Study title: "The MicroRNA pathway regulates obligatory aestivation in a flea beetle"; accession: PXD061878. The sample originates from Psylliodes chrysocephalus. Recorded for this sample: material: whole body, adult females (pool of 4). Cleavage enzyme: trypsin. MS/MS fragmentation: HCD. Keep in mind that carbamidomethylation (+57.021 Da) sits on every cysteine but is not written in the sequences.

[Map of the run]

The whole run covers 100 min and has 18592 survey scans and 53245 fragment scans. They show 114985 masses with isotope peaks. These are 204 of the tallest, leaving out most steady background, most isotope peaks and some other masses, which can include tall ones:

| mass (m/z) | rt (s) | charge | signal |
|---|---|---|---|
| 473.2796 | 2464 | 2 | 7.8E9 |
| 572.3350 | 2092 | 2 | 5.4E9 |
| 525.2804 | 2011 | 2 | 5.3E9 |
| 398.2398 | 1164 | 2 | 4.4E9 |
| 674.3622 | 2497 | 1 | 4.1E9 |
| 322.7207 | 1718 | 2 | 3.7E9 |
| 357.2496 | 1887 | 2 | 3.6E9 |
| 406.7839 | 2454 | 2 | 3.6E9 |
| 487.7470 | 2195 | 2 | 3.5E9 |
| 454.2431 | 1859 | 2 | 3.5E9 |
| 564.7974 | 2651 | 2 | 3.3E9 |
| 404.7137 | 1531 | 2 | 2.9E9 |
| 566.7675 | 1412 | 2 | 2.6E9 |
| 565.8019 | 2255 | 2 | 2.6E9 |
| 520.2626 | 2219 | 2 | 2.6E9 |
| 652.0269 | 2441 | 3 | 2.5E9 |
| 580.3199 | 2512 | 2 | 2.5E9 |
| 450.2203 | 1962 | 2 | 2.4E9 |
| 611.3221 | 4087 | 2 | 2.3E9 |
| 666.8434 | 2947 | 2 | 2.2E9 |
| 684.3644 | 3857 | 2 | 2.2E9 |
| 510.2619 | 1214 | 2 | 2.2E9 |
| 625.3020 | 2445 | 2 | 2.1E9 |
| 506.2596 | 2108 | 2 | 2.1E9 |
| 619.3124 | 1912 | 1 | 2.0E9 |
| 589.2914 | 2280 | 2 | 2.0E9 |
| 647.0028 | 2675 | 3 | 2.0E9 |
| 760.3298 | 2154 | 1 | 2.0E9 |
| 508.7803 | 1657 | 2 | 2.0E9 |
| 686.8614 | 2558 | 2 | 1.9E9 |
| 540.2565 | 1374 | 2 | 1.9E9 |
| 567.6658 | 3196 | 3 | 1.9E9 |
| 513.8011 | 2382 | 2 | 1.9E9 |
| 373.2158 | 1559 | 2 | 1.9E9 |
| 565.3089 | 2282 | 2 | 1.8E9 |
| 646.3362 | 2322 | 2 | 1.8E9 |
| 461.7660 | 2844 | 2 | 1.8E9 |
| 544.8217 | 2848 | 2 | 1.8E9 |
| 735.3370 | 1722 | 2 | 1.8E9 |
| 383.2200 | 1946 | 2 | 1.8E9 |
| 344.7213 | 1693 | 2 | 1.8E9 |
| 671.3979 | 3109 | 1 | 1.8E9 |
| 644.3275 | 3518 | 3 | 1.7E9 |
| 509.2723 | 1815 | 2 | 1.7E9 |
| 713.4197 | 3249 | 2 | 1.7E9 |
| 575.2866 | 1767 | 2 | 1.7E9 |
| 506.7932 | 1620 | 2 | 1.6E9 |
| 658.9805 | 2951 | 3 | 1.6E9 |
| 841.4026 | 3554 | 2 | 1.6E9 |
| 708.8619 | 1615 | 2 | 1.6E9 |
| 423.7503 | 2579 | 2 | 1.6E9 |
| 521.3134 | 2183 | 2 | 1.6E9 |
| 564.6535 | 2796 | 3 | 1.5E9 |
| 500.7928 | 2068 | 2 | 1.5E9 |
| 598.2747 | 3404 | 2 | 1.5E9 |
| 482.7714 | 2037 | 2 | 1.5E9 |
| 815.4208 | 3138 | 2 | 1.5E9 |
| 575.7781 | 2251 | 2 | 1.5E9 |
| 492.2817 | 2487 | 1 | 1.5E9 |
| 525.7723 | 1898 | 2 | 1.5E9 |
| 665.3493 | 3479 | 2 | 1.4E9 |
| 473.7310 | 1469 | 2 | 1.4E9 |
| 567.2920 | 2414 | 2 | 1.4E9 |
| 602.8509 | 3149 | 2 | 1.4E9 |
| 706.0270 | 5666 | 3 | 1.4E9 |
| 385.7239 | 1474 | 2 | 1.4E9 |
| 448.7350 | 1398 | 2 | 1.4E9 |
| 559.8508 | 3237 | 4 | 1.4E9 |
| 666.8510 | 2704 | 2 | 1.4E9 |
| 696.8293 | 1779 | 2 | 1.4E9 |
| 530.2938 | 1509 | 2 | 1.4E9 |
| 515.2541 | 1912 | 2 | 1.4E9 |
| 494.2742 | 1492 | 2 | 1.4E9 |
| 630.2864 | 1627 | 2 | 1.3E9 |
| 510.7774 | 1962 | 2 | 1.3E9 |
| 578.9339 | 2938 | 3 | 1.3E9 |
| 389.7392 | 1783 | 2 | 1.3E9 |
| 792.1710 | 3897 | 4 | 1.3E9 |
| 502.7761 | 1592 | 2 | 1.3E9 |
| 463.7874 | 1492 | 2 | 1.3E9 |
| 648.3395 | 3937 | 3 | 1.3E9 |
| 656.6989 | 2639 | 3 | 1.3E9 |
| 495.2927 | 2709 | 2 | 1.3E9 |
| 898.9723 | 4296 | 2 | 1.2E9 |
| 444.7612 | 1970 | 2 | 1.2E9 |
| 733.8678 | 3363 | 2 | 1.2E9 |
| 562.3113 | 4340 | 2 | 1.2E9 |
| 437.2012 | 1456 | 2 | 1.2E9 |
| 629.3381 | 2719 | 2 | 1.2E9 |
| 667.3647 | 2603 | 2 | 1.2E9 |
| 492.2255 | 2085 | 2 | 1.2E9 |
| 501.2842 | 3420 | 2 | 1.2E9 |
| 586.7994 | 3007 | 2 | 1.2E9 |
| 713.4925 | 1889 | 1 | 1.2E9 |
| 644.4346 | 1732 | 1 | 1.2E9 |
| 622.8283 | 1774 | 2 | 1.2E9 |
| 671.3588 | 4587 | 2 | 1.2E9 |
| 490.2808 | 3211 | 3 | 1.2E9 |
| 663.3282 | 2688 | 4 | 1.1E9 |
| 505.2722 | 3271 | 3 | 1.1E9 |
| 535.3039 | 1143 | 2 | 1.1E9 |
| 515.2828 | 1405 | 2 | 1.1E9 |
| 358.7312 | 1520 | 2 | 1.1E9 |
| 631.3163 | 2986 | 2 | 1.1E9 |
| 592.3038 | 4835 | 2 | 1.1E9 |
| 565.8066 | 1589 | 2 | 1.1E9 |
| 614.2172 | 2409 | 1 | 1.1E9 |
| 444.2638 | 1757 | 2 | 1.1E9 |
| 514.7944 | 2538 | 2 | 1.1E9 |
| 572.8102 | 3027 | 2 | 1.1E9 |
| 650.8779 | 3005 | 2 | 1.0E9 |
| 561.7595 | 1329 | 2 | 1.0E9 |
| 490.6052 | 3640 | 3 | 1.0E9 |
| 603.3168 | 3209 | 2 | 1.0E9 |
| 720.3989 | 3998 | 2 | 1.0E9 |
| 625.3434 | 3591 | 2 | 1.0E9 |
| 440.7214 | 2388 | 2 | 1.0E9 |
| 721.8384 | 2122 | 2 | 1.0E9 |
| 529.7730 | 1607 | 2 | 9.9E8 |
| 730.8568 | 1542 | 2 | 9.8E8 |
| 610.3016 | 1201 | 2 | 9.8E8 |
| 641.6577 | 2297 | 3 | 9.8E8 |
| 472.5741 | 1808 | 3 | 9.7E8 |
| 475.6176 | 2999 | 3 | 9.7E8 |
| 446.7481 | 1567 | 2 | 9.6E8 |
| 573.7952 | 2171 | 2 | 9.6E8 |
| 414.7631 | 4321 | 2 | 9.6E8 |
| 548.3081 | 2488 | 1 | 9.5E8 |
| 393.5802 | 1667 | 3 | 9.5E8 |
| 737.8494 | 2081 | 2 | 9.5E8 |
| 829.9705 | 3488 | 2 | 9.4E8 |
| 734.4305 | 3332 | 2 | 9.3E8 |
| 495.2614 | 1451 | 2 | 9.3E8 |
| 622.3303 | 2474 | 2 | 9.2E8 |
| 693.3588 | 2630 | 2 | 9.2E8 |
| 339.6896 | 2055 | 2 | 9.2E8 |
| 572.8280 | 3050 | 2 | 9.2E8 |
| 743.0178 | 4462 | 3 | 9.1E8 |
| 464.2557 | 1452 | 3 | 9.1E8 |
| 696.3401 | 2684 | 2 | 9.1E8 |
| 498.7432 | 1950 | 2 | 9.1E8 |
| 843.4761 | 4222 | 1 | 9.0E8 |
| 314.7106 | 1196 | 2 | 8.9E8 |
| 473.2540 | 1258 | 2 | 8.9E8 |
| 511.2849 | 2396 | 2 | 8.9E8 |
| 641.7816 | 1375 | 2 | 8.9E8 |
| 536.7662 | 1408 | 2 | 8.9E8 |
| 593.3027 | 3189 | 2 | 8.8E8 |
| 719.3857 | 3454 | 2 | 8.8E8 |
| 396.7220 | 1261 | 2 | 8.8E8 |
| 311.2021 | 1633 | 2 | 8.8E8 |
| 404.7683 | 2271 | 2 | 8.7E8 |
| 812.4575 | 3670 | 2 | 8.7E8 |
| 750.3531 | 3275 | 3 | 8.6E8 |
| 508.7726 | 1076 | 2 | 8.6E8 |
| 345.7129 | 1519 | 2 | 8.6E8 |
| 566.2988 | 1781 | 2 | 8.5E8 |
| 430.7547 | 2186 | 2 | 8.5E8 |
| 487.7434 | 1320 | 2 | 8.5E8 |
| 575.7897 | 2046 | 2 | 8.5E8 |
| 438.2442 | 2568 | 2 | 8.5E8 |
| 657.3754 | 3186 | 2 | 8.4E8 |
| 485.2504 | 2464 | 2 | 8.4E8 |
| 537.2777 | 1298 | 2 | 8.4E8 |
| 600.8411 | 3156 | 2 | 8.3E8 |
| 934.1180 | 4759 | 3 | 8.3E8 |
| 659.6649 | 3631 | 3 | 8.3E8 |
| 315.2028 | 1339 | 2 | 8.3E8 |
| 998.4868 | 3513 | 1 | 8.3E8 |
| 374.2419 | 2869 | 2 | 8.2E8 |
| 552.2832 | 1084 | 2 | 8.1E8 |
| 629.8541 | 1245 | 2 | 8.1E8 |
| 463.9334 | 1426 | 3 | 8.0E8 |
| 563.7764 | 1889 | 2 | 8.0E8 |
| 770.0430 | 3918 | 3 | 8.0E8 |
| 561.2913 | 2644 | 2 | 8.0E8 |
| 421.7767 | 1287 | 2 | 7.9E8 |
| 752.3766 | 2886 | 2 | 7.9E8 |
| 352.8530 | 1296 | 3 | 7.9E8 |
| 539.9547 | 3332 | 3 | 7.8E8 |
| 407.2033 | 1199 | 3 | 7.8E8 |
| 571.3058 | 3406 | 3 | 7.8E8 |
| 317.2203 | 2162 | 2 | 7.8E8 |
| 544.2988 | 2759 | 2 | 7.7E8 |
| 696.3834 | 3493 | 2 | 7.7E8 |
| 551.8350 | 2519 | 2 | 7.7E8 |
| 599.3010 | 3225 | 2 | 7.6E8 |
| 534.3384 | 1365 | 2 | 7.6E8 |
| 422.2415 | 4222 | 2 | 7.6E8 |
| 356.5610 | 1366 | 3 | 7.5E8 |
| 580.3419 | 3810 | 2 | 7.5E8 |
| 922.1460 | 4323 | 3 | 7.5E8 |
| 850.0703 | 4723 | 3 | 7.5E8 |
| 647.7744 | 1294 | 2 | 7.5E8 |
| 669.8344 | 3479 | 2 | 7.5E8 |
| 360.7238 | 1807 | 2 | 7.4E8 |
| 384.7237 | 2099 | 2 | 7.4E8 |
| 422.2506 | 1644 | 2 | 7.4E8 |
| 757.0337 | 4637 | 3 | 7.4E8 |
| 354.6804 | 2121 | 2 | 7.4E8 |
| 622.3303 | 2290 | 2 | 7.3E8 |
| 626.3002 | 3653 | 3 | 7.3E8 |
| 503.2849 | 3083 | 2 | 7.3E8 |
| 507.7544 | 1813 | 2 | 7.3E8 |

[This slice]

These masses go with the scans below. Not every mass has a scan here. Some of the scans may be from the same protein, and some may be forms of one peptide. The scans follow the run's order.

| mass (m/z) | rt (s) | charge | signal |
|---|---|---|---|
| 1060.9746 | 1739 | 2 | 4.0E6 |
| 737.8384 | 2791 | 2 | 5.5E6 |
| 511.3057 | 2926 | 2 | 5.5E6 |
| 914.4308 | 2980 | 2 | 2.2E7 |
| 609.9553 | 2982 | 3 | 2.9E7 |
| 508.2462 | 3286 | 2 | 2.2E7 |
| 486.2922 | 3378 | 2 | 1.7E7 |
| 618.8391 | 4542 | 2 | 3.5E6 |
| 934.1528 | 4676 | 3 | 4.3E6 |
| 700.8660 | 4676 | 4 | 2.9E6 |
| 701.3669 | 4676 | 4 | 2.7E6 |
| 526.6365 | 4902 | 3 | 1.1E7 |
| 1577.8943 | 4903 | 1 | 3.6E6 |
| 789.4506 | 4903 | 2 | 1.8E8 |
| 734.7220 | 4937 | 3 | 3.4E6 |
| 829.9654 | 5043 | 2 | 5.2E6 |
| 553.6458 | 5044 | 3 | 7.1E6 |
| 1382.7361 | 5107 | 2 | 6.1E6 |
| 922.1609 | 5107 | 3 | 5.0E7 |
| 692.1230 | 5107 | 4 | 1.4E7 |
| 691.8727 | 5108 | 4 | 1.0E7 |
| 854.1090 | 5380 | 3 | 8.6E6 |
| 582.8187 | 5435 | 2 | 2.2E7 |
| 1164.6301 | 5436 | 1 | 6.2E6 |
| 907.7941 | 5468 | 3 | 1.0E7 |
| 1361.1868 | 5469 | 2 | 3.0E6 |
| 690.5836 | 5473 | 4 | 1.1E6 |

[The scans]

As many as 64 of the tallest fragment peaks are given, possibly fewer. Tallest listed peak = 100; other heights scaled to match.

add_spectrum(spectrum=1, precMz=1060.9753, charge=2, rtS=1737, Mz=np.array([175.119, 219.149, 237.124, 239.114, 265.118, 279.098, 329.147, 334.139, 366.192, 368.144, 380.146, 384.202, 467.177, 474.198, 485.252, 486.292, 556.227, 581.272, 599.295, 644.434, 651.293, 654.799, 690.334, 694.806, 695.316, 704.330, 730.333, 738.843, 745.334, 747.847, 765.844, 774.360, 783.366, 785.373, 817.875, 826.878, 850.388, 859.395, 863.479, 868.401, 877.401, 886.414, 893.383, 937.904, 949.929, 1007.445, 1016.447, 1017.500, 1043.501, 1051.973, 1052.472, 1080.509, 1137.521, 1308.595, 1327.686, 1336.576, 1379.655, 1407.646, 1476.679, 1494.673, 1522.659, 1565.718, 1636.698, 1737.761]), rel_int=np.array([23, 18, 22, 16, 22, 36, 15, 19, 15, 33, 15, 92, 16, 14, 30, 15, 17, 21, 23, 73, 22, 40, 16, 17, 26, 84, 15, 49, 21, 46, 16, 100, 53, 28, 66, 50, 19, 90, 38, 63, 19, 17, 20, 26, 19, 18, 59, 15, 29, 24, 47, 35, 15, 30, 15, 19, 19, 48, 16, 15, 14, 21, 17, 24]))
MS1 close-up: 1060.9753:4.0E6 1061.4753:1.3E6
Suggested sequence: FVHTNWTGHGGNVSASTYDA (prob. 99%)
Fragment annotation: 368.14 y3 +YDA, 556.23 y5 +ST, 1336.58 y14, 1522.66 y15 +W, 1636.70 y16 +N, 1737.76 y17 +T, 937.90 y18++ +H, 384.20 b3 +FVH, 485.25 b4 +T, 599.30 b5 +N, 785.37 b6 +W, 886.41 b7 +T, 1080.51 b9 +GH, 1137.52 b10 +G, 1308.60 b12 +GN, 654.80 b12++, 1407.65 b13 +V, 704.33 b13++, 1494.67 b14 +S, 747.85 b14++, 1565.72 b15 +A, 783.37 b15++, 826.88 b16++ +S, 877.40 b17++ +T, 1016.45 b19++ +YD, 366.19 b3-H2O, 581.27 b5-H2O, 868.40 b7-H2O, 695.32 b13-H2O++, 1476.68 b14-H2O, 738.84 b14-H2O++, 774.36 b15-H2O++, 817.88 b16-H2O++, 949.93 b18-H2O++, 1007.45 b19-H2O++, 219.15 a2, 1379.66 a13, 1051.97 p-H2O++, 1052.47 p-NH3++, 237.12 int(TY-CO), 239.11 int(HT), 265.12 int(TY), 279.10 int(YD), 380.15 int(TYD), 467.18 int(STYD)

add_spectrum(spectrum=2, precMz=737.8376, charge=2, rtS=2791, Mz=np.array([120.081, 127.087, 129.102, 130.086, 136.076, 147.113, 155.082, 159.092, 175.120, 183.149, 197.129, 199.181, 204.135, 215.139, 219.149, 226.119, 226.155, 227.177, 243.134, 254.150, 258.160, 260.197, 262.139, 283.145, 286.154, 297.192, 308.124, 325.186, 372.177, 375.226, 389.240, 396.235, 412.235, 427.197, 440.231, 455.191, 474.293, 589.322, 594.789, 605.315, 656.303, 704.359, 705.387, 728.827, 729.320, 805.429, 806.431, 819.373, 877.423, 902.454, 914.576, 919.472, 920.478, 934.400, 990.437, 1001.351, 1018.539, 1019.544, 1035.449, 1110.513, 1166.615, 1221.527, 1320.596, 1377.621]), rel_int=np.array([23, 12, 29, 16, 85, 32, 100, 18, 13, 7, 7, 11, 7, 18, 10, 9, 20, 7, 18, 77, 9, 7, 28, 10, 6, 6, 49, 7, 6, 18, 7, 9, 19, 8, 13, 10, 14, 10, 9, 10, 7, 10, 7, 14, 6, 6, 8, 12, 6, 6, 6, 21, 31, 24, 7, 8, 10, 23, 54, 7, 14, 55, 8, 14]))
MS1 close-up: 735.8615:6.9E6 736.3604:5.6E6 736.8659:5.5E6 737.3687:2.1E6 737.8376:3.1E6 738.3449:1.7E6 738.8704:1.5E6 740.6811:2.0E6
Suggested sequence: PGVWTDDDDVLDK (prob. 99%)
Fragment annotation: 147.11 y1 +K, 262.14 y2 +D, 375.23 y3 +L, 474.29 y4 +V, 589.32 y5 +D, 819.37 y7 +DD, 934.40 y8 +D, 1035.45 y9 +T, 1221.53 y10 +W, 1320.60 y11 +V, 1377.62 y12 +G, 155.08 b2 +PG, 254.15 b3 +V, 440.23 b4 +W, 656.30 b6 +TD, 129.10 y1-H2O, 130.09 y1-NH3, 127.09 a2, 226.16 a3, 412.24 a4, 728.83 p-H2O++, 729.32 p-NH3++, 258.16 int(VW-CO), 286.15 int(VW), 159.09 immonium W

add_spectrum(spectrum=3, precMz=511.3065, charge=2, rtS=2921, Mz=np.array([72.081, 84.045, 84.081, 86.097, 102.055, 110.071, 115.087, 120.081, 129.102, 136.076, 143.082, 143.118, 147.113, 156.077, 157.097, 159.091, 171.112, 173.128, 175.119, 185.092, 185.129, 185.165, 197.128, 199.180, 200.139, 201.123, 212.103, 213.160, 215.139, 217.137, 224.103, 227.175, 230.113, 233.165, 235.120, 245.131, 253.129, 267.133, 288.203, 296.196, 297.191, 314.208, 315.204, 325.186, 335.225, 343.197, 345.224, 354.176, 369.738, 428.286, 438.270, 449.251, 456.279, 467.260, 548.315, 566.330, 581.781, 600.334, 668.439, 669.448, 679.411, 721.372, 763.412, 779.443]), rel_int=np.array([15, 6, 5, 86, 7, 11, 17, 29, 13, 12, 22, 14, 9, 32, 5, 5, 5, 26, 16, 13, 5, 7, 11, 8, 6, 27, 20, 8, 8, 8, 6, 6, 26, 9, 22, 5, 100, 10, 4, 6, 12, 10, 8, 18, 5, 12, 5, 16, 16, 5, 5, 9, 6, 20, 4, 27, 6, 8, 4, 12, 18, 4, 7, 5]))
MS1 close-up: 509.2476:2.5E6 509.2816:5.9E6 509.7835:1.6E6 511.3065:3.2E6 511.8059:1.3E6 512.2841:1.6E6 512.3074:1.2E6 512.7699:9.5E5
Suggested sequence: AASLLVLTPH (prob. 99%)
Fragment annotation: 156.08 y1 +H, 253.13 y2 +P, 354.18 y3 +T, 467.26 y4 +L, 566.33 y5 +V, 679.41 y6 +L, 143.08 b2 +AA, 230.11 b3 +S, 343.20 b4 +L, 456.28 b5 +L, 668.44 b7 +VL, 235.12 y2-H2O, 449.25 y4-H2O, 548.32 y5-H2O, 212.10 b3-H2O, 325.19 b4-H2O, 438.27 b5-H2O, 115.09 a2, 315.20 a4, 428.29 a5, 173.13 int(SL-CO), 185.17 int(LV-CO), 197.13 int(LT-H2O), 199.18 int(LL-CO), 201.12 int(SL), 213.16 int(LV), 215.14 int(LT), 227.18 int(LL), 296.20 int(SLL-H2O), 314.21 int(SLL), 72.08 immonium V, 86.10 immonium L/I, 110.07 immonium H

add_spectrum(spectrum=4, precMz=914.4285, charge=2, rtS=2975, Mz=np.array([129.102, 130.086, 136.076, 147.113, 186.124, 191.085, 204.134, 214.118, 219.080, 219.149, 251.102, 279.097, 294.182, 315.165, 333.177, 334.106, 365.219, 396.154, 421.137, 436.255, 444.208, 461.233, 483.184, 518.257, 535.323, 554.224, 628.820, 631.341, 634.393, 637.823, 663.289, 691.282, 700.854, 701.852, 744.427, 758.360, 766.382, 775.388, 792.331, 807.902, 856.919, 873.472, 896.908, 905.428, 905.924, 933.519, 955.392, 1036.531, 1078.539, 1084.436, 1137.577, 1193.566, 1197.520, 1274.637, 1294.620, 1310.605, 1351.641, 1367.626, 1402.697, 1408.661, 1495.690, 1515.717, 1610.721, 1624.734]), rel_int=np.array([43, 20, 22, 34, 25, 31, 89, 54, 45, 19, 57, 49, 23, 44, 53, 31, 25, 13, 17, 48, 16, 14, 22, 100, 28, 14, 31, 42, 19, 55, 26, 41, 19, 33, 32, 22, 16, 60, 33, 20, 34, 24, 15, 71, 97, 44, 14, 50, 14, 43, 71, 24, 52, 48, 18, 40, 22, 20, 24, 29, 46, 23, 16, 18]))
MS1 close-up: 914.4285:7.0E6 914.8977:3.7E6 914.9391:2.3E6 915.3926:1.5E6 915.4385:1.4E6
Suggested sequence: DYFGAHTYELLGQEGK (prob. 99%)
Fragment annotation: 147.11 y1 +K, 204.13 y2 +G, 333.18 y3 +E, 461.23 y4 +Q, 518.26 y5 +G, 631.34 y6 +L, 744.43 y7 +L, 873.47 y8 +E, 1036.53 y9 +Y, 1137.58 y10 +T, 1274.64 y11 +H, 637.82 y11++, 1402.70 y13 +GA, 701.85 y13++, 775.39 y14++ +F, 856.92 y15++ +Y, 279.10 b2 +DY, 483.18 b4 +FG, 554.22 b5 +A, 691.28 b6 +H, 792.33 b7 +T, 955.39 b8 +Y, 1084.44 b9 +E, 1197.52 b10 +L, 1310.61 b11 +L, 1367.63 b12 +G, 1495.69 b13 +Q, 1624.73 b14 +E, 129.10 y1-H2O, 130.09 y1-NH3, 186.12 y2-H2O, 315.17 y3-H2O, 444.21 y4-NH3, 628.82 y11-H2O++, 766.38 y14-H2O++, 251.10 a2, 663.29 a6, 905.43 p-H2O++, 905.92 p-NH3++, 136.08 immonium Y
Further peaks fit a co-eluting peptide: M[+15.9949]ADSGGTDDDDVVVAAFK (2+, m/z 914.90): 219.08 b2, 294.18 y2, 334.11 b3, 365.22 y3, 421.14 b4, 436.26 y4, 535.32 y5, 634.39 y6, 1078.54 y10, 1193.57 y11, 1294.62 y12, 1351.64 y13, 1408.66 y14, 1610.72 y16

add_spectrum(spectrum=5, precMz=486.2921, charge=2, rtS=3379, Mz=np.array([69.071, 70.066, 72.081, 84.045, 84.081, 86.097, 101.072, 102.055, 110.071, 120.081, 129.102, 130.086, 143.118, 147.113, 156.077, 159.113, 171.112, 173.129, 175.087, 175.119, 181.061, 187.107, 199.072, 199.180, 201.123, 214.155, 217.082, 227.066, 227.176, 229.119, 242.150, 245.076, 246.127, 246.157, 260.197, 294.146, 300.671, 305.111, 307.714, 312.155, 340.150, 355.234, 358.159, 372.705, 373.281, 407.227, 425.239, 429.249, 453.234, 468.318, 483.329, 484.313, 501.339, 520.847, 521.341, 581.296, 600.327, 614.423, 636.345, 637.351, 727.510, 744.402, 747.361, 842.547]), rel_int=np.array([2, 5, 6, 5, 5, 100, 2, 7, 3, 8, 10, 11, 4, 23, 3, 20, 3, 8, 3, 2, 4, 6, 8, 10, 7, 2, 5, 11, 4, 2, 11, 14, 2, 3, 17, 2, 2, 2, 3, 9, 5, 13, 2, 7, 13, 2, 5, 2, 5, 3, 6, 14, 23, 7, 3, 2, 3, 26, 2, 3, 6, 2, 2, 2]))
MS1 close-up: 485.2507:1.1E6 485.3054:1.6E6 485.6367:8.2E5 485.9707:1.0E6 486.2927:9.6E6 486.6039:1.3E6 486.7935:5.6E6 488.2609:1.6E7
Suggested sequence: EDIIQLLK (prob. 99%)
Fragment annotation: 147.11 y1 +K, 260.20 y2 +L, 373.28 y3 +L, 501.34 y4 +Q, 614.42 y5 +I, 307.71 y5++, 727.51 y6 +I, 245.08 b2 +ED, 358.16 b3 +I, 129.10 y1-H2O, 130.09 y1-NH3, 483.33 y4-H2O, 484.31 y4-NH3, 227.07 b2-H2O, 340.15 b3-H2O, 453.23 b4-H2O, 581.30 b5-H2O, 102.06 a1, 217.08 a2, 199.18 int(II-CO), 201.12 int(DI-CO), 214.16 int(IQ-CO), 227.18 int(II), 229.12 int(DI), 242.15 int(IQ), 355.23 int(IIQ), 468.32 int(IIQL), 84.05 immonium E-H2O, 84.08 immonium K-NH3, 86.10 immonium L/I, 101.07 immonium Q

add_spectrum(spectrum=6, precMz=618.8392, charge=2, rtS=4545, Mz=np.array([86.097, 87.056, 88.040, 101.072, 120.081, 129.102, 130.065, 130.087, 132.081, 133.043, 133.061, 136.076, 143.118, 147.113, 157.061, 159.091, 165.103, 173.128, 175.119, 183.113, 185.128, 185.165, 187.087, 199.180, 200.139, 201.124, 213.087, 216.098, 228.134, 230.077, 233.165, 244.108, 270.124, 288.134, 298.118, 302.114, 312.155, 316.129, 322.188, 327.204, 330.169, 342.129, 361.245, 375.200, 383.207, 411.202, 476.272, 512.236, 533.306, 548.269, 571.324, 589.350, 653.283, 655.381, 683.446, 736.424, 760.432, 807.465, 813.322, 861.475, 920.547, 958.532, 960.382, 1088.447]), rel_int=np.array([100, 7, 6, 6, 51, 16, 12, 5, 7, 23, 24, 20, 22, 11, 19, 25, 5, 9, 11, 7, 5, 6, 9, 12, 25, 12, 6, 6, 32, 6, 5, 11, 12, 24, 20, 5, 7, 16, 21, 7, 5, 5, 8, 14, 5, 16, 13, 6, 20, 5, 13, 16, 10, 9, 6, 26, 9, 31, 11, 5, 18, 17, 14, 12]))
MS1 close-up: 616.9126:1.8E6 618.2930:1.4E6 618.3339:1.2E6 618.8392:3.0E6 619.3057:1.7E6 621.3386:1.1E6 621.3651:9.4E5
Suggested sequence: EWLAFIDTLK isolated at M+1 (prob. 99%)
Fragment annotation: 147.11 y1 +K, 361.25 y3 +TL, 476.27 y4 +D, 736.42 y6 +FI, 807.47 y7 +A, 920.55 y8 +L, 316.13 b2 +EW, 129.10 y1-H2O, 130.09 y1-NH3, 298.12 b2-H2O, 411.20 b3-H2O, 288.13 a2, 185.13 int(LA), 86.10 immonium L/I, 88.04 immonium D, 120.08 immonium F, 159.09 immonium W

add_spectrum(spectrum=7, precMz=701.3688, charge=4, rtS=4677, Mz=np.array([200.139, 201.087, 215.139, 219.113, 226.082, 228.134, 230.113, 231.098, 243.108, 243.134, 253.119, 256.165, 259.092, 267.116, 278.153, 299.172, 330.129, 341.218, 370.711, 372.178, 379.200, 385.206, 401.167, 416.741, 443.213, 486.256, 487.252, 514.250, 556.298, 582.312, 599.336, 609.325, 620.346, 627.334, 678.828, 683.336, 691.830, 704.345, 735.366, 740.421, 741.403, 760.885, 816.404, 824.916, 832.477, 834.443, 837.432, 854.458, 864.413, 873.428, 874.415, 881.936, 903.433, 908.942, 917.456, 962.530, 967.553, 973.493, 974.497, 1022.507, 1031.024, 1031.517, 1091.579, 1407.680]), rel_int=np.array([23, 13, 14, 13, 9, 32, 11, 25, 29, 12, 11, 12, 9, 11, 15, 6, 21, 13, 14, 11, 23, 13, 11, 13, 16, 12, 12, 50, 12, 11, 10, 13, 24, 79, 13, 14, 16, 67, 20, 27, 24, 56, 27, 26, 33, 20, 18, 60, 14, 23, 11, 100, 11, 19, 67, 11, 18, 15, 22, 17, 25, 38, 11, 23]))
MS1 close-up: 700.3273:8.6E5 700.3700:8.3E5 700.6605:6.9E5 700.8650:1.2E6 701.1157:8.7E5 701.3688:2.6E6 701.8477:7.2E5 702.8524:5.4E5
Suggested sequence: IAAEELINLANQLSNDEKVDLQTMK isolated at M+2 (prob. 99%)
Fragment annotation: 278.15 y2 +MK, 379.20 y3 +T, 620.35 y5 +LQ, 735.37 y6 +D, 834.44 y7 +V, 962.53 y8 +K, 1091.58 y9 +E, 1407.68 y12 +SND, 704.35 y12++, 760.89 y13++ +L, 824.92 y14++ +Q, 881.94 y15++ +N, 917.46 y16++ +A, 1031.02 y18++ +NL, 256.17 b3 +IAA, 385.21 b4 +E, 514.25 b5 +E, 627.33 b6 +L, 740.42 b7 +I, 854.46 b8 +N, 967.55 b9 +L, 816.40 y14-NH3++, 873.43 y15-NH3++, 908.94 y16-NH3++, 1022.51 y18-NH3++, 609.33 b6-H2O, 837.43 b8-NH3, 486.26 a5, 599.34 a6, 200.14 int(IN-CO), 201.09 int(AE), 215.14 int(EL-CO), 228.13 int(IN), 230.11 int(QT), 231.10 int(EE-CO), 243.11 int(NQ), 243.13 int(EL), 259.09 int(EE), 299.17 int(NLA), 330.13 int(AEE), 341.22 int(LIN), 372.18 int(EEL), 401.17 int(AAEE), 443.21 int(AEEL), 1031.52 y18++ 13C

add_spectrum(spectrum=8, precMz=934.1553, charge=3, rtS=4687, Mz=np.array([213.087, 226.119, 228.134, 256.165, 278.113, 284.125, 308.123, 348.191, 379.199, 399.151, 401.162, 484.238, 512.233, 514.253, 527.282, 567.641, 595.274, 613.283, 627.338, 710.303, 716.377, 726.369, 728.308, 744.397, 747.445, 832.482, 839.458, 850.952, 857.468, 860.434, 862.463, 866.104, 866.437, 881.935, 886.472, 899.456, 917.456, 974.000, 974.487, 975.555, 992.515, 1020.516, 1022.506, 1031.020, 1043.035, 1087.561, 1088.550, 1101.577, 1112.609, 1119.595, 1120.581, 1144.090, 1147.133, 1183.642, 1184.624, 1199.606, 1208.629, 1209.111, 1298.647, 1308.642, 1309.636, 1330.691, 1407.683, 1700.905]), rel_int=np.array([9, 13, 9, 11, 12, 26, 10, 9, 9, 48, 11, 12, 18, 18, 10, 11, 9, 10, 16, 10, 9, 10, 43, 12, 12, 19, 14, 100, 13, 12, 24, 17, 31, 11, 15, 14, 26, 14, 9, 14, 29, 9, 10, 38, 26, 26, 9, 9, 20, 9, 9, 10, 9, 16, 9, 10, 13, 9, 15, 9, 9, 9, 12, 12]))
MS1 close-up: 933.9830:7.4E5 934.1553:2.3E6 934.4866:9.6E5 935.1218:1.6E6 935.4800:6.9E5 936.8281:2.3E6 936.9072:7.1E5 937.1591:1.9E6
Suggested sequence: IAAEELINLANQLSNDEKVDLQTMK (prob. 90%)
Fragment annotation: 379.20 y3 +TMK, 1407.68 y12, 881.94 y15++ +NQL, 917.46 y16++ +A, 974.00 y17++ +L, 1031.02 y18++ +N, 1087.56 y19++ +I, 1144.09 y20++ +L, 1208.63 y21++ +E, 256.17 b3 +IAA, 514.25 b5 +EE, 627.34 b6 +L, 1022.51 y18-NH3++, 1199.61 y21-H2O++

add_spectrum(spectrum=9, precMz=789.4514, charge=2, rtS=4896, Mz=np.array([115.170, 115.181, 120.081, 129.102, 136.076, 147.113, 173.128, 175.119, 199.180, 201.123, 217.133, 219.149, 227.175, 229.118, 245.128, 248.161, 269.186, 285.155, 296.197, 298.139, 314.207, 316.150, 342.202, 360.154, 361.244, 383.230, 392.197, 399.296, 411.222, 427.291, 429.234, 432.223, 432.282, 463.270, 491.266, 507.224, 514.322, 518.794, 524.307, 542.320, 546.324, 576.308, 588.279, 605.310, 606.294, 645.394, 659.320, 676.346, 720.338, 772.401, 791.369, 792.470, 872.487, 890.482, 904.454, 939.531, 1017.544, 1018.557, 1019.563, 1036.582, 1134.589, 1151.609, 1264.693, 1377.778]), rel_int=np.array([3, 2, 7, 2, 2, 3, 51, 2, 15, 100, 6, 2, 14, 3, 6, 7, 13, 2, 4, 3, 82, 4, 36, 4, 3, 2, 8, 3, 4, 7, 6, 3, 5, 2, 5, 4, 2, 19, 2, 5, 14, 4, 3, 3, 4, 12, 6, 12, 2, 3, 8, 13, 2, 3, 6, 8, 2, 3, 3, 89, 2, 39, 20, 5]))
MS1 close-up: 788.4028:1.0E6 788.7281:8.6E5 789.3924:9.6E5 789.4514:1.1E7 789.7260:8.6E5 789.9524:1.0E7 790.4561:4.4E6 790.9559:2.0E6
Suggested sequence: SLLLDPFFVNAITK (prob. 99%)
Fragment annotation: 147.11 y1 +K, 248.16 y2 +T, 361.24 y3 +I, 432.28 y4 +A, 546.32 y5 +N, 645.39 y6 +V, 939.53 y8 +FF, 1036.58 y9 +P, 518.79 y9++, 1151.61 y10 +D, 576.31 y10++, 1264.69 y11 +L, 1377.78 y12 +L, 201.12 b2 +SL, 314.21 b3 +L, 427.29 b4 +L, 542.32 b5 +D, 129.10 y1-H2O, 1019.56 y9-NH3, 1134.59 y10-NH3, 296.20 b3-H2O, 524.31 b5-H2O, 173.13 a2, 399.30 a4, 514.32 a5, 199.18 int(LL-CO), 217.13 int(PF-CO), 227.18 int(LL), 229.12 int(LD), 245.13 int(PF), 285.16 int(VNA), 342.20 int(LLD), 360.15 int(DPF), 392.20 int(PFF), 432.22 int(FVNA), 491.27 int(PFFV), 507.22 int(DPFF), 605.31 int(PFFVN), 676.35 int(PFFVNA), 120.08 immonium F

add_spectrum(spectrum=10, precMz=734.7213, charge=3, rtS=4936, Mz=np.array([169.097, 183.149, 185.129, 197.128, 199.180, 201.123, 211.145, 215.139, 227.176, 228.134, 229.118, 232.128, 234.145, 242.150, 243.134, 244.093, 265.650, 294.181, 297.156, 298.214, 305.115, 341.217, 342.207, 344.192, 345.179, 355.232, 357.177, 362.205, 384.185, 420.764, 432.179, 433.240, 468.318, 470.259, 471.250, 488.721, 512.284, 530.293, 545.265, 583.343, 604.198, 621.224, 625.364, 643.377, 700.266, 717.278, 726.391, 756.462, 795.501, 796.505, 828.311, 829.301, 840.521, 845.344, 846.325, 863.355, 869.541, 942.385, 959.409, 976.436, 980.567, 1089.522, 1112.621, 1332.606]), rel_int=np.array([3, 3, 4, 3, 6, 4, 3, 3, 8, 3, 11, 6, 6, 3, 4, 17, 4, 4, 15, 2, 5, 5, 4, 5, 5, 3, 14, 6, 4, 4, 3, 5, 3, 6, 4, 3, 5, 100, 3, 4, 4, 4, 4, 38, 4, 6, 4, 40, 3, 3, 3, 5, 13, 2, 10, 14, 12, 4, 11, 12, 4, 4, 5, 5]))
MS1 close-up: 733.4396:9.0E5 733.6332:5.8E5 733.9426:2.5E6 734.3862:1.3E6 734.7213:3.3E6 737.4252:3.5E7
Suggested sequence: YDNNNLEILDQLLLPAQSK isolated at M+1 (prob. 99%)
Fragment annotation: 234.15 y2 +SK, 362.21 y3 +Q, 433.24 y4 +A, 530.29 y5 +P, 265.65 y5++, 643.38 y6 +L, 756.46 y7 +L, 869.54 y8 +L, 1112.62 y10 +DQ, 621.22 b5, 863.36 b7 +LE, 976.44 b8 +I, 1089.52 b9 +L, 1332.61 b11 +DQ, 344.19 y3-H2O, 345.18 y3-NH3, 512.28 y5-H2O, 625.36 y6-H2O, 604.20 b5-NH3, 717.28 b6-NH3, 845.34 b7-H2O, 846.33 b7-NH3, 959.41 b8-NH3, 169.10 int(PA), 183.15 int(LP-CO), 199.18 int(IL-CO), 201.12 int(LD-CO), 211.15 int(LP), 215.14 int(LE-CO), 227.18 int(IL), 228.13 int(NL), 229.12 int(LD), 242.15 int(QL), 243.13 int(LE), 244.09 int(DQ), 297.16 int(PAQ), 355.23 int(QLL), 357.18 int(NLE), 384.19 int(PAQS), 468.32 int(QLLL), 470.26 int(NLEI)

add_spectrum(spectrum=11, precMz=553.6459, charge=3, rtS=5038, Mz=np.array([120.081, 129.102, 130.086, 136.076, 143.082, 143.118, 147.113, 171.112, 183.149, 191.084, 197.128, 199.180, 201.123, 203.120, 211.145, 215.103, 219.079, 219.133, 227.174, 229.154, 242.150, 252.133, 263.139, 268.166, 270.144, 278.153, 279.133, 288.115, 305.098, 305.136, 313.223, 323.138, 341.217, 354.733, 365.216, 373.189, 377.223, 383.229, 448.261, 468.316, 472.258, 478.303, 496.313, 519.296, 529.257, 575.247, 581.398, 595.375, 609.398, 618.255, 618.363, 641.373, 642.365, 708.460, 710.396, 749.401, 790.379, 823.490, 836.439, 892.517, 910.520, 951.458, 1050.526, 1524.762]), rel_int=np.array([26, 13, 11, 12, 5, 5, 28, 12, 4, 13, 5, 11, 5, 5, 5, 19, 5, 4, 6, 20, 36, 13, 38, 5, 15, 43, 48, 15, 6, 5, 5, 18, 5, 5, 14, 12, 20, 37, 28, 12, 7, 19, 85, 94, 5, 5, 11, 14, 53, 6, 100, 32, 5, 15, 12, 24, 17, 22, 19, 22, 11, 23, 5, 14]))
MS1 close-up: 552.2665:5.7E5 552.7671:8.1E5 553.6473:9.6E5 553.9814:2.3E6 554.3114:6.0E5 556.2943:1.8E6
Suggested sequence: IPATLIVDSMVAAVMK (prob. 99%)
Fragment annotation: 147.11 y1 +K, 278.15 y2 +M, 377.22 y3 +V, 448.26 y4 +A, 519.30 y5 +A, 618.36 y6 +V, 749.40 y7 +M, 836.44 y8 +S, 951.46 y9 +D, 1050.53 y10 +V, 211.15 b2 +IP, 383.23 b4 +AT, 496.31 b5 +L, 609.40 b6 +I, 708.46 b7 +V, 823.49 b8 +D, 910.52 b9 +S, 129.10 y1-H2O, 130.09 y1-NH3, 365.22 b4-H2O, 478.30 b5-H2O, 892.52 b9-H2O, 183.15 a2, 468.32 a5, 581.40 a6, 143.08 int(AA), 143.12 int(VA-CO), 171.11 int(VA), 191.08 int(SM-CO), 199.18 int(LI-CO), 215.10 int(VD), 219.08 int(SM), 227.17 int(LI), 242.15 int(VAA), 252.13 int(PAT-H2O), 270.14 int(PAT), 341.22 int(VAAV), 373.19 int(MVAA)

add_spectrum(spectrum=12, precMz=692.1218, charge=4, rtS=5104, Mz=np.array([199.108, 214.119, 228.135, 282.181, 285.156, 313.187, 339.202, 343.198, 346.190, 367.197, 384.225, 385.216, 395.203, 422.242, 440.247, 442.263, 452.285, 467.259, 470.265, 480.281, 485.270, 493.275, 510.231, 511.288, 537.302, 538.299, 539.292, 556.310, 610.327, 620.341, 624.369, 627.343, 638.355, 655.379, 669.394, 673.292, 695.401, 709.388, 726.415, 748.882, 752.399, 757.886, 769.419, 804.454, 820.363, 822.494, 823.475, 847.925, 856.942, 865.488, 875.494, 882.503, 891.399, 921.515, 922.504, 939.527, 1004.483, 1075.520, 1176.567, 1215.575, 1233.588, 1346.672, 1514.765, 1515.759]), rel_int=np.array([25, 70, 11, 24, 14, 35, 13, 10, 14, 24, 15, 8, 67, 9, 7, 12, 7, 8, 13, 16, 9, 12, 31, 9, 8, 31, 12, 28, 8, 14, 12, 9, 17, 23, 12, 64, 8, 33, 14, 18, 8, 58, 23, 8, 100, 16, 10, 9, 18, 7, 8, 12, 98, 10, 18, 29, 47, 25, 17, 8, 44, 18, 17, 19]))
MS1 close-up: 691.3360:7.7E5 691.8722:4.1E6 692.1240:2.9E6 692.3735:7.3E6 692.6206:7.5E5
Suggested sequence: NVVATAVNLGIPTPALGTALAFYDGYR isolated at M+1 (prob. 99%)
Fragment annotation: 395.20 y3 +GYR, 510.23 y4 +D, 673.29 y5 +Y, 820.36 y6 +F, 891.40 y7 +A, 1004.48 y8 +L, 1075.52 y9 +A, 1176.57 y10 +T, 1233.59 y11 +G, 1346.67 y12 +L, 1514.77 y14 +PA, 757.89 y14++, 856.94 y16++ +PT, 214.12 b2 +NV, 313.19 b3 +V, 384.23 b4 +A, 485.27 b5 +T, 556.31 b6 +A, 655.38 b7 +V, 769.42 b8 +N, 882.50 b9 +L, 939.53 b10 +G, 1215.58 y11-H2O, 748.88 y14-H2O++, 847.93 y16-H2O++, 367.20 b4-NH3, 467.26 b5-H2O, 538.30 b6-H2O, 638.36 b7-NH3, 752.40 b8-NH3, 921.52 b10-H2O, 922.50 b10-NH3, 199.11 int(PT), 228.14 int(NL), 282.18 int(PAL), 285.16 int(AVN), 339.20 int(PALG), 343.20 int(VATA), 440.25 int(PALGT), 480.28 int(PTPAL), 511.29 int(PALGTA), 537.30 int(PTPALG), 1515.76 y14 13C

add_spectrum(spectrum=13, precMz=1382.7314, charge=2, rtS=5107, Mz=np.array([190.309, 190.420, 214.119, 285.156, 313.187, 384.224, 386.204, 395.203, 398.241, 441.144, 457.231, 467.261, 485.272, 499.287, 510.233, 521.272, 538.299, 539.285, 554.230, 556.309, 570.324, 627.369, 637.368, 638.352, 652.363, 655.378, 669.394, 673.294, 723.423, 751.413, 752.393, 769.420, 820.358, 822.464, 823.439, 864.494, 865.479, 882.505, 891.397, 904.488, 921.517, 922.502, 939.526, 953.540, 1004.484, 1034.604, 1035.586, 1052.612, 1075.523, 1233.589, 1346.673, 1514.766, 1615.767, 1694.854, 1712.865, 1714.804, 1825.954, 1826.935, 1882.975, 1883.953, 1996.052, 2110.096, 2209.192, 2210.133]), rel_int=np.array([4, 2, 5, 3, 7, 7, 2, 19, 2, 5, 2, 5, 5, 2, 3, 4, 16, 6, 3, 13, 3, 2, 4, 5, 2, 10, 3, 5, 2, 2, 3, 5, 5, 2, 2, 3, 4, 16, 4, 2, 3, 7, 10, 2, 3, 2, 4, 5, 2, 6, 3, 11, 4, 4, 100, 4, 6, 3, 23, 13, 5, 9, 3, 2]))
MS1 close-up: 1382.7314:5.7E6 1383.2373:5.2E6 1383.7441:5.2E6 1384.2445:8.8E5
Suggested sequence: NVVATAVNLGIPTPALGTALAFYDGYR (prob. 99%)
Fragment annotation: 395.20 y3 +GYR, 510.23 y4 +D, 673.29 y5 +Y, 820.36 y6 +F, 891.40 y7 +A, 1004.48 y8 +L, 1075.52 y9 +A, 1233.59 y11 +GT, 1346.67 y12 +L, 1514.77 y14 +PA, 1712.87 y16 +PT, 1825.95 y17 +I, 1882.98 y18 +G, 1996.05 y19 +L, 2110.10 y20 +N, 214.12 b2 +NV, 313.19 b3 +V, 384.22 b4 +A, 485.27 b5 +T, 556.31 b6 +A, 655.38 b7 +V, 769.42 b8 +N, 882.51 b9 +L, 939.53 b10 +G, 1052.61 b11 +I, 1694.85 y16-H2O, 467.26 b5-H2O, 538.30 b6-H2O, 539.29 b6-NH3, 637.37 b7-H2O, 638.35 b7-NH3, 751.41 b8-H2O, 752.39 b8-NH3, 864.49 b9-H2O, 865.48 b9-NH3, 921.52 b10-H2O, 922.50 b10-NH3, 1034.60 b11-H2O, 1035.59 b11-NH3, 285.16 int(AVN), 386.20 int(TAVN), 398.24 int(AVNL)

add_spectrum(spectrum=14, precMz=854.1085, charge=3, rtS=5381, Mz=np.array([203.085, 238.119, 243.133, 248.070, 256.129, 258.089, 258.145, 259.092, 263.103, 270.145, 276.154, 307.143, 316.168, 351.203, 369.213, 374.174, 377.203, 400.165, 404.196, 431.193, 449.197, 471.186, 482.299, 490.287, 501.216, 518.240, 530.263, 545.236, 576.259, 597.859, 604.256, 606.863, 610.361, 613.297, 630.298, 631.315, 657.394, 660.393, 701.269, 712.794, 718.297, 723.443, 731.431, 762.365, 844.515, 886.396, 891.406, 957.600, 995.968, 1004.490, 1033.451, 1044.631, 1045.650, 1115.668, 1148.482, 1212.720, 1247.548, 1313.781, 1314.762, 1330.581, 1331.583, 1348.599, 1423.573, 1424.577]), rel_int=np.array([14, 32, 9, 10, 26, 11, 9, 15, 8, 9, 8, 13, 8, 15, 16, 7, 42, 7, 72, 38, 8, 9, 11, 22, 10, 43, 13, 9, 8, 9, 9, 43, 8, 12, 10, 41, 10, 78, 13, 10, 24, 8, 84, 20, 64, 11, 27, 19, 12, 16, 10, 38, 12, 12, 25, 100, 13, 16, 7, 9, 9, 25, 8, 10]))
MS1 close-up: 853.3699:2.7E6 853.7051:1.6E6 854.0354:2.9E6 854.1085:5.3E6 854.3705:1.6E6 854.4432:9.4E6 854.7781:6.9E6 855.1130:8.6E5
Suggested sequence: GISCWNPAFDVTPASLIAGIITEK (prob. 99%)
Fragment annotation: 276.15 y2 +EK, 377.20 y3 +T, 490.29 y4 +I, 660.39 y6 +GI, 731.43 y7 +A, 844.52 y8 +I, 957.60 y9 +L, 1044.63 y10 +S, 1115.67 y11 +A, 1212.72 y12 +P, 606.86 y12++, 657.39 y13++ +T, 258.15 b3 +GIS, 604.26 b5 +CW, 718.30 b6 +N, 886.40 b8 +PA, 1033.45 b9 +F, 1148.48 b10 +D, 1247.55 b11 +V, 1348.60 b12 +T, 597.86 y12-H2O++, 400.17 b4-H2O, 701.27 b6-NH3, 1330.58 b12-H2O, 1331.58 b12-NH3, 576.26 a5, 238.12 int(PAS-H2O), 248.07 int(SC), 256.13 int(PAS), 263.10 int(FD), 270.15 int(TPA), 316.17 int(PAF), 369.21 int(VTPA), 431.19 int(PAFD), 482.30 int(PASLI), 530.26 int(PAFDV)

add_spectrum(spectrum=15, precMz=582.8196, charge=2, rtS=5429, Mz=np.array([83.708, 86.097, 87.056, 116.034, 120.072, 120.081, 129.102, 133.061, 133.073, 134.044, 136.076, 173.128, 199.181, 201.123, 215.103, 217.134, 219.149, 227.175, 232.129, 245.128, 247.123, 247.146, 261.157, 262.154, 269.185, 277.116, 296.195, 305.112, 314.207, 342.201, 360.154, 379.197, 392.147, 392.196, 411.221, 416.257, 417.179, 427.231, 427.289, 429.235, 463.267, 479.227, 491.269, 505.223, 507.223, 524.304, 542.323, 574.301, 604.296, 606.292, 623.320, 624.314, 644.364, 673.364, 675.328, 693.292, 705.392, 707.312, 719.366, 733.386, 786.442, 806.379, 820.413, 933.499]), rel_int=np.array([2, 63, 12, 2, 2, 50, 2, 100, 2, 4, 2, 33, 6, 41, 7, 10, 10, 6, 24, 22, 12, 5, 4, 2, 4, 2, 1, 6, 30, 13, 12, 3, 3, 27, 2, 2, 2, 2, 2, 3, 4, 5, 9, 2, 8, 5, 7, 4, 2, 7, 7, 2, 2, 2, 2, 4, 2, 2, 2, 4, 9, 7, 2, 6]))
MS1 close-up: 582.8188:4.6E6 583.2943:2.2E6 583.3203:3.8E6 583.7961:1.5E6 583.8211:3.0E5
Against scan 9, the neutral mass is about 413.26 Da lighter. The peaks in common include that scan's b2, b3, b4 and b5. Moved by the same mass: that scan's y5 to 133.06 (y1 here), y6 to 232.13 (y2 here), y9 to 623.32 (y5 here).
Suggested sequence: SLLLDPFFVN (prob. 99%)
Fragment annotation: 133.06 y1 +N, 232.13 y2 +V, 379.20 y3 +F, 623.32 y5 +PF, 201.12 b2 +SL, 314.21 b3 +L, 427.29 b4 +L, 542.32 b5 +D, 786.44 b7 +PF, 933.50 b8 +F, 116.03 y1-NH3, 215.10 y2-NH3, 606.29 y5-NH3, 296.20 b3-H2O, 524.30 b5-H2O, 173.13 a2, 574.30 p-NH3++, 199.18 int(LL-CO), 217.13 int(PF-CO), 219.15 int(FV-CO), 227.18 int(LL), 245.13 int(PF), 247.15 int(FV), 342.20 int(LLD), 360.15 int(DPF), 392.20 int(PFF), 491.27 int(PFFV), 507.22 int(DPFF), 86.10 immonium L/I, 87.06 immonium N, 120.08 immonium F

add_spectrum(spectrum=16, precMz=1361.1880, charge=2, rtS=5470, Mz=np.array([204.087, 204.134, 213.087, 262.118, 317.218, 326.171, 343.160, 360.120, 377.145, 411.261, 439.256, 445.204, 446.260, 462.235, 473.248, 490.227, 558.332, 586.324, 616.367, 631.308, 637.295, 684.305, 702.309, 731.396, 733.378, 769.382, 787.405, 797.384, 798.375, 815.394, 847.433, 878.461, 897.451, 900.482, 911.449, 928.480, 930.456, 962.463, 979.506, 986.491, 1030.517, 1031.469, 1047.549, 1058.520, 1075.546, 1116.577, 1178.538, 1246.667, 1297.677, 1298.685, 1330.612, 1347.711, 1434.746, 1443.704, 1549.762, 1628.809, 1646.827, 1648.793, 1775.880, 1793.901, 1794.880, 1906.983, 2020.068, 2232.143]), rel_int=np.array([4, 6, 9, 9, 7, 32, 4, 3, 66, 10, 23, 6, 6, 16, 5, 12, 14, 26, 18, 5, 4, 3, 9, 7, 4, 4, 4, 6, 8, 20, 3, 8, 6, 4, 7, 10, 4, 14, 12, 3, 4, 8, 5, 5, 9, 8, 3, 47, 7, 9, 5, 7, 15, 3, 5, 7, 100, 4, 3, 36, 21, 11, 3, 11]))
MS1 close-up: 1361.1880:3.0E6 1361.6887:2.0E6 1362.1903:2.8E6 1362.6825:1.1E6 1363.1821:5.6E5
Suggested sequence: FNDIPDLLFPDSTPGLTFDGLELGK (prob. 99%)
Fragment annotation: 204.13 y2 +GK, 317.22 y3 +L, 446.26 y4 +E, 616.37 y6 +GL, 731.40 y7 +D, 878.46 y8 +F, 979.51 y9 +T, 1246.67 y12 +PGL, 1347.71 y13 +T, 1434.75 y14 +S, 1549.76 y15 +D, 1646.83 y16 +P, 1793.90 y17 +F, 897.45 y17++, 1906.98 y18 +L, 2020.07 y19 +L, 2232.14 y21 +PD, 1116.58 y21++, 262.12 b2 +FN, 377.15 b3 +D, 490.23 b4 +I, 702.31 b6 +PD, 815.39 b7 +L, 928.48 b8 +L, 1075.55 b9 +F, 1628.81 y16-H2O, 1775.88 y17-H2O, 360.12 b3-NH3, 684.31 b6-H2O, 797.38 b7-H2O, 911.45 b8-NH3, 1058.52 b9-NH3, 462.24 a4, 900.48 a8, 1047.55 a9, 213.09 int(PD), 326.17 int(DIP), 343.16 int(NDI), 439.26 int(IPDL), 586.32 int(PDLLF), 631.31 int(PGLTFD)

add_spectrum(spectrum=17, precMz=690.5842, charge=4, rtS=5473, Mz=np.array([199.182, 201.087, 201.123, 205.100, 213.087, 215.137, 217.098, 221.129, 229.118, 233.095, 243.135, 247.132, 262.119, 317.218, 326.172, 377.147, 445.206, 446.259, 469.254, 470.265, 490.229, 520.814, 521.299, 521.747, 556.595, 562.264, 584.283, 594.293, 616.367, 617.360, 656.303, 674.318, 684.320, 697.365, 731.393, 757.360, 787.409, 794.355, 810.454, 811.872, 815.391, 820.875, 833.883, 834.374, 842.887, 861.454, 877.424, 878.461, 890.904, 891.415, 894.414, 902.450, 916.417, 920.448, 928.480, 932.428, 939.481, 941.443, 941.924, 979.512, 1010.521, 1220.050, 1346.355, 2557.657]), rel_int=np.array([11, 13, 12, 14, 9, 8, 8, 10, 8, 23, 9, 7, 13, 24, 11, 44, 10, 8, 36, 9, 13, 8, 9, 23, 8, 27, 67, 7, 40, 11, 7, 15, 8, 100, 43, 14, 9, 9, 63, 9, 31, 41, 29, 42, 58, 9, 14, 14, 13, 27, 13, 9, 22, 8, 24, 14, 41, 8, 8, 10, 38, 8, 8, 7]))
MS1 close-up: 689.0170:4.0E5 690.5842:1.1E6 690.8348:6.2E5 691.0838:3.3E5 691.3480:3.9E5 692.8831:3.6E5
Relative to scan 16, this peptide measures about 37.95 Da heavier. The peaks in common include scan 16's b7, b8, y3, y4, y6, y7, y8 and y9. Shifted by that mass, divided by the ion's charge: scan 16's y17++ to 916.42.
Suggested sequence: FNDIPDLLFPDSTPGLTFDGLELGK with a calcium ion in place of two protons (+37.947 Da); the site is not settled (prob. 90%)
Fragment annotation: 317.22 y3 +LGK, 446.26 y4 +E, 616.37 y6 +GL, 731.39 y7 +D, 878.46 y8 +F, 979.51 y9 +T, 794.36 y15++, 842.89 y16++ +P, 916.42 y17++ +F, 262.12 b2 +FN, 377.15 b3 +D, 490.23 b4 +I, 815.39 b7 +PDL, 928.48 b8 +L, 833.88 y16-H2O++, 834.37 y16-NH3++, 326.17 int(DIP)

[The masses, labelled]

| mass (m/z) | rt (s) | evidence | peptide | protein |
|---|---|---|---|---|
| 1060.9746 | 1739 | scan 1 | FVHTNWTGHGGNVSASTYDA | 6-phosphogluconate dehydrogenase, decarboxylating (A0A9P0D8A9) |
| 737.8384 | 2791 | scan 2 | PGVWTDDDDVLDK | Transferrin-like domain-containing protein (A0A9P0G9J0) |
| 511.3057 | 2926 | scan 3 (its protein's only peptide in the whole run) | AASLLVLTPH | Mannose-P-dolichol utilization defect 1 protein homolog (A0A9P0GFI8) (rests on one peptide) |
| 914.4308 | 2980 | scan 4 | DYFGAHTYELLGQEGK | 6-phosphogluconate dehydrogenase, decarboxylating (A0A9P0D8A9) |
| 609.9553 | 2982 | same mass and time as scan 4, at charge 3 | DYFGAHTYELLGQEGK | 6-phosphogluconate dehydrogenase, decarboxylating (A0A9P0D8A9) |
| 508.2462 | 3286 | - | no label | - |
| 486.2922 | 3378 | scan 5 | EDIIQLLK | Transferrin-like domain-containing protein (A0A9P0G9J0) |
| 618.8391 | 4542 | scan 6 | EWLAFIDTLK isolated at M+1 | Transferrin-like domain-containing protein (A0A9P0G9J0) |
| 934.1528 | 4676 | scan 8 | IAAEELINLANQLSNDEKVDLQTMK | Methylthioribose-1-phosphate isomerase (A0A9P0D2R9) |
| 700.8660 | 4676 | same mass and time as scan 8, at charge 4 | IAAEELINLANQLSNDEKVDLQTMK | Methylthioribose-1-phosphate isomerase (A0A9P0D2R9) |
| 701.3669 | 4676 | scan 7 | IAAEELINLANQLSNDEKVDLQTMK isolated at M+2 | Methylthioribose-1-phosphate isomerase (A0A9P0D2R9) |
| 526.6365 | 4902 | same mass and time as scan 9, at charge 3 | SLLLDPFFVNAITK | 6-phosphogluconate dehydrogenase, decarboxylating (A0A9P0D8A9) |
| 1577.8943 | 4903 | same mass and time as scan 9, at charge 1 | SLLLDPFFVNAITK | 6-phosphogluconate dehydrogenase, decarboxylating (A0A9P0D8A9) |
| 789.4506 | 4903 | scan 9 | SLLLDPFFVNAITK | 6-phosphogluconate dehydrogenase, decarboxylating (A0A9P0D8A9) |
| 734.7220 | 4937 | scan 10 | YDNNNLEILDQLLLPAQSK isolated at M+1 | Methylthioribose-1-phosphate isomerase (A0A9P0D2R9) |
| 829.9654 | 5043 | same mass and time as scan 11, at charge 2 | IPATLIVDSMVAAVMK | Methylthioribose-1-phosphate isomerase (A0A9P0D2R9) |
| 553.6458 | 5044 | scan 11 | IPATLIVDSMVAAVMK | Methylthioribose-1-phosphate isomerase (A0A9P0D2R9) |
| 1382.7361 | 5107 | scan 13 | NVVATAVNLGIPTPALGTALAFYDGYR | 6-phosphogluconate dehydrogenase, decarboxylating (A0A9P0D8A9) |
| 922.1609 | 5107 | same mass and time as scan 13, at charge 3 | NVVATAVNLGIPTPALGTALAFYDGYR | 6-phosphogluconate dehydrogenase, decarboxylating (A0A9P0D8A9) |
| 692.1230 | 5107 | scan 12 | NVVATAVNLGIPTPALGTALAFYDGYR isolated at M+1 | 6-phosphogluconate dehydrogenase, decarboxylating (A0A9P0D8A9) |
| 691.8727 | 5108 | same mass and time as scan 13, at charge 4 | NVVATAVNLGIPTPALGTALAFYDGYR | 6-phosphogluconate dehydrogenase, decarboxylating (A0A9P0D8A9) |
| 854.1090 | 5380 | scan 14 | GISCWNPAFDVTPASLIAGIITEK | Methylthioribose-1-phosphate isomerase (A0A9P0D2R9) |
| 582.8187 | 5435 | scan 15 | SLLLDPFFVN | 6-phosphogluconate dehydrogenase, decarboxylating (A0A9P0D8A9) |
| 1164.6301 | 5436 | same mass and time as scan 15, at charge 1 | SLLLDPFFVN | 6-phosphogluconate dehydrogenase, decarboxylating (A0A9P0D8A9) |
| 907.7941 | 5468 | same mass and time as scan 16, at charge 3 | FNDIPDLLFPDSTPGLTFDGLELGK | Transferrin-like domain-containing protein (A0A9P0G9J0) |
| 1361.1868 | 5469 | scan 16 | FNDIPDLLFPDSTPGLTFDGLELGK | Transferrin-like domain-containing protein (A0A9P0G9J0) |
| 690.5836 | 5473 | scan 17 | FNDIPDLLFPDSTPGLTFDGLELGK with a calcium ion in place of two protons (+37.947 Da) (unlocalised) | Transferrin-like domain-containing protein (A0A9P0G9J0) |

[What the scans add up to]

- Scans 1, 4, 9, 12, 13 and 15: 5 peptides of 6-phosphogluconate dehydrogenase, decarboxylating (PSYICH_LOCUS13550, A0A9P0D8A9). These scans cover residues 386-399, 406-432 and 446-481 of its 481 residues.
- Scans 2, 5, 6, 16 and 17: 4 peptides of Transferrin-like domain-containing protein (PSYICH_LOCUS2989, A0A9P0G9J0). These scans cover residues 176-188, 475-484, 626-633 and 653-677 of its 718 residues.
- Scans 7, 8, 10, 11 and 14: 4 peptides of Methylthioribose-1-phosphate isomerase (PSYICH_LOCUS11207, A0A9P0D2R9). These scans cover residues 8-26, 97-121, 219-234 and 315-338 of its 355 residues.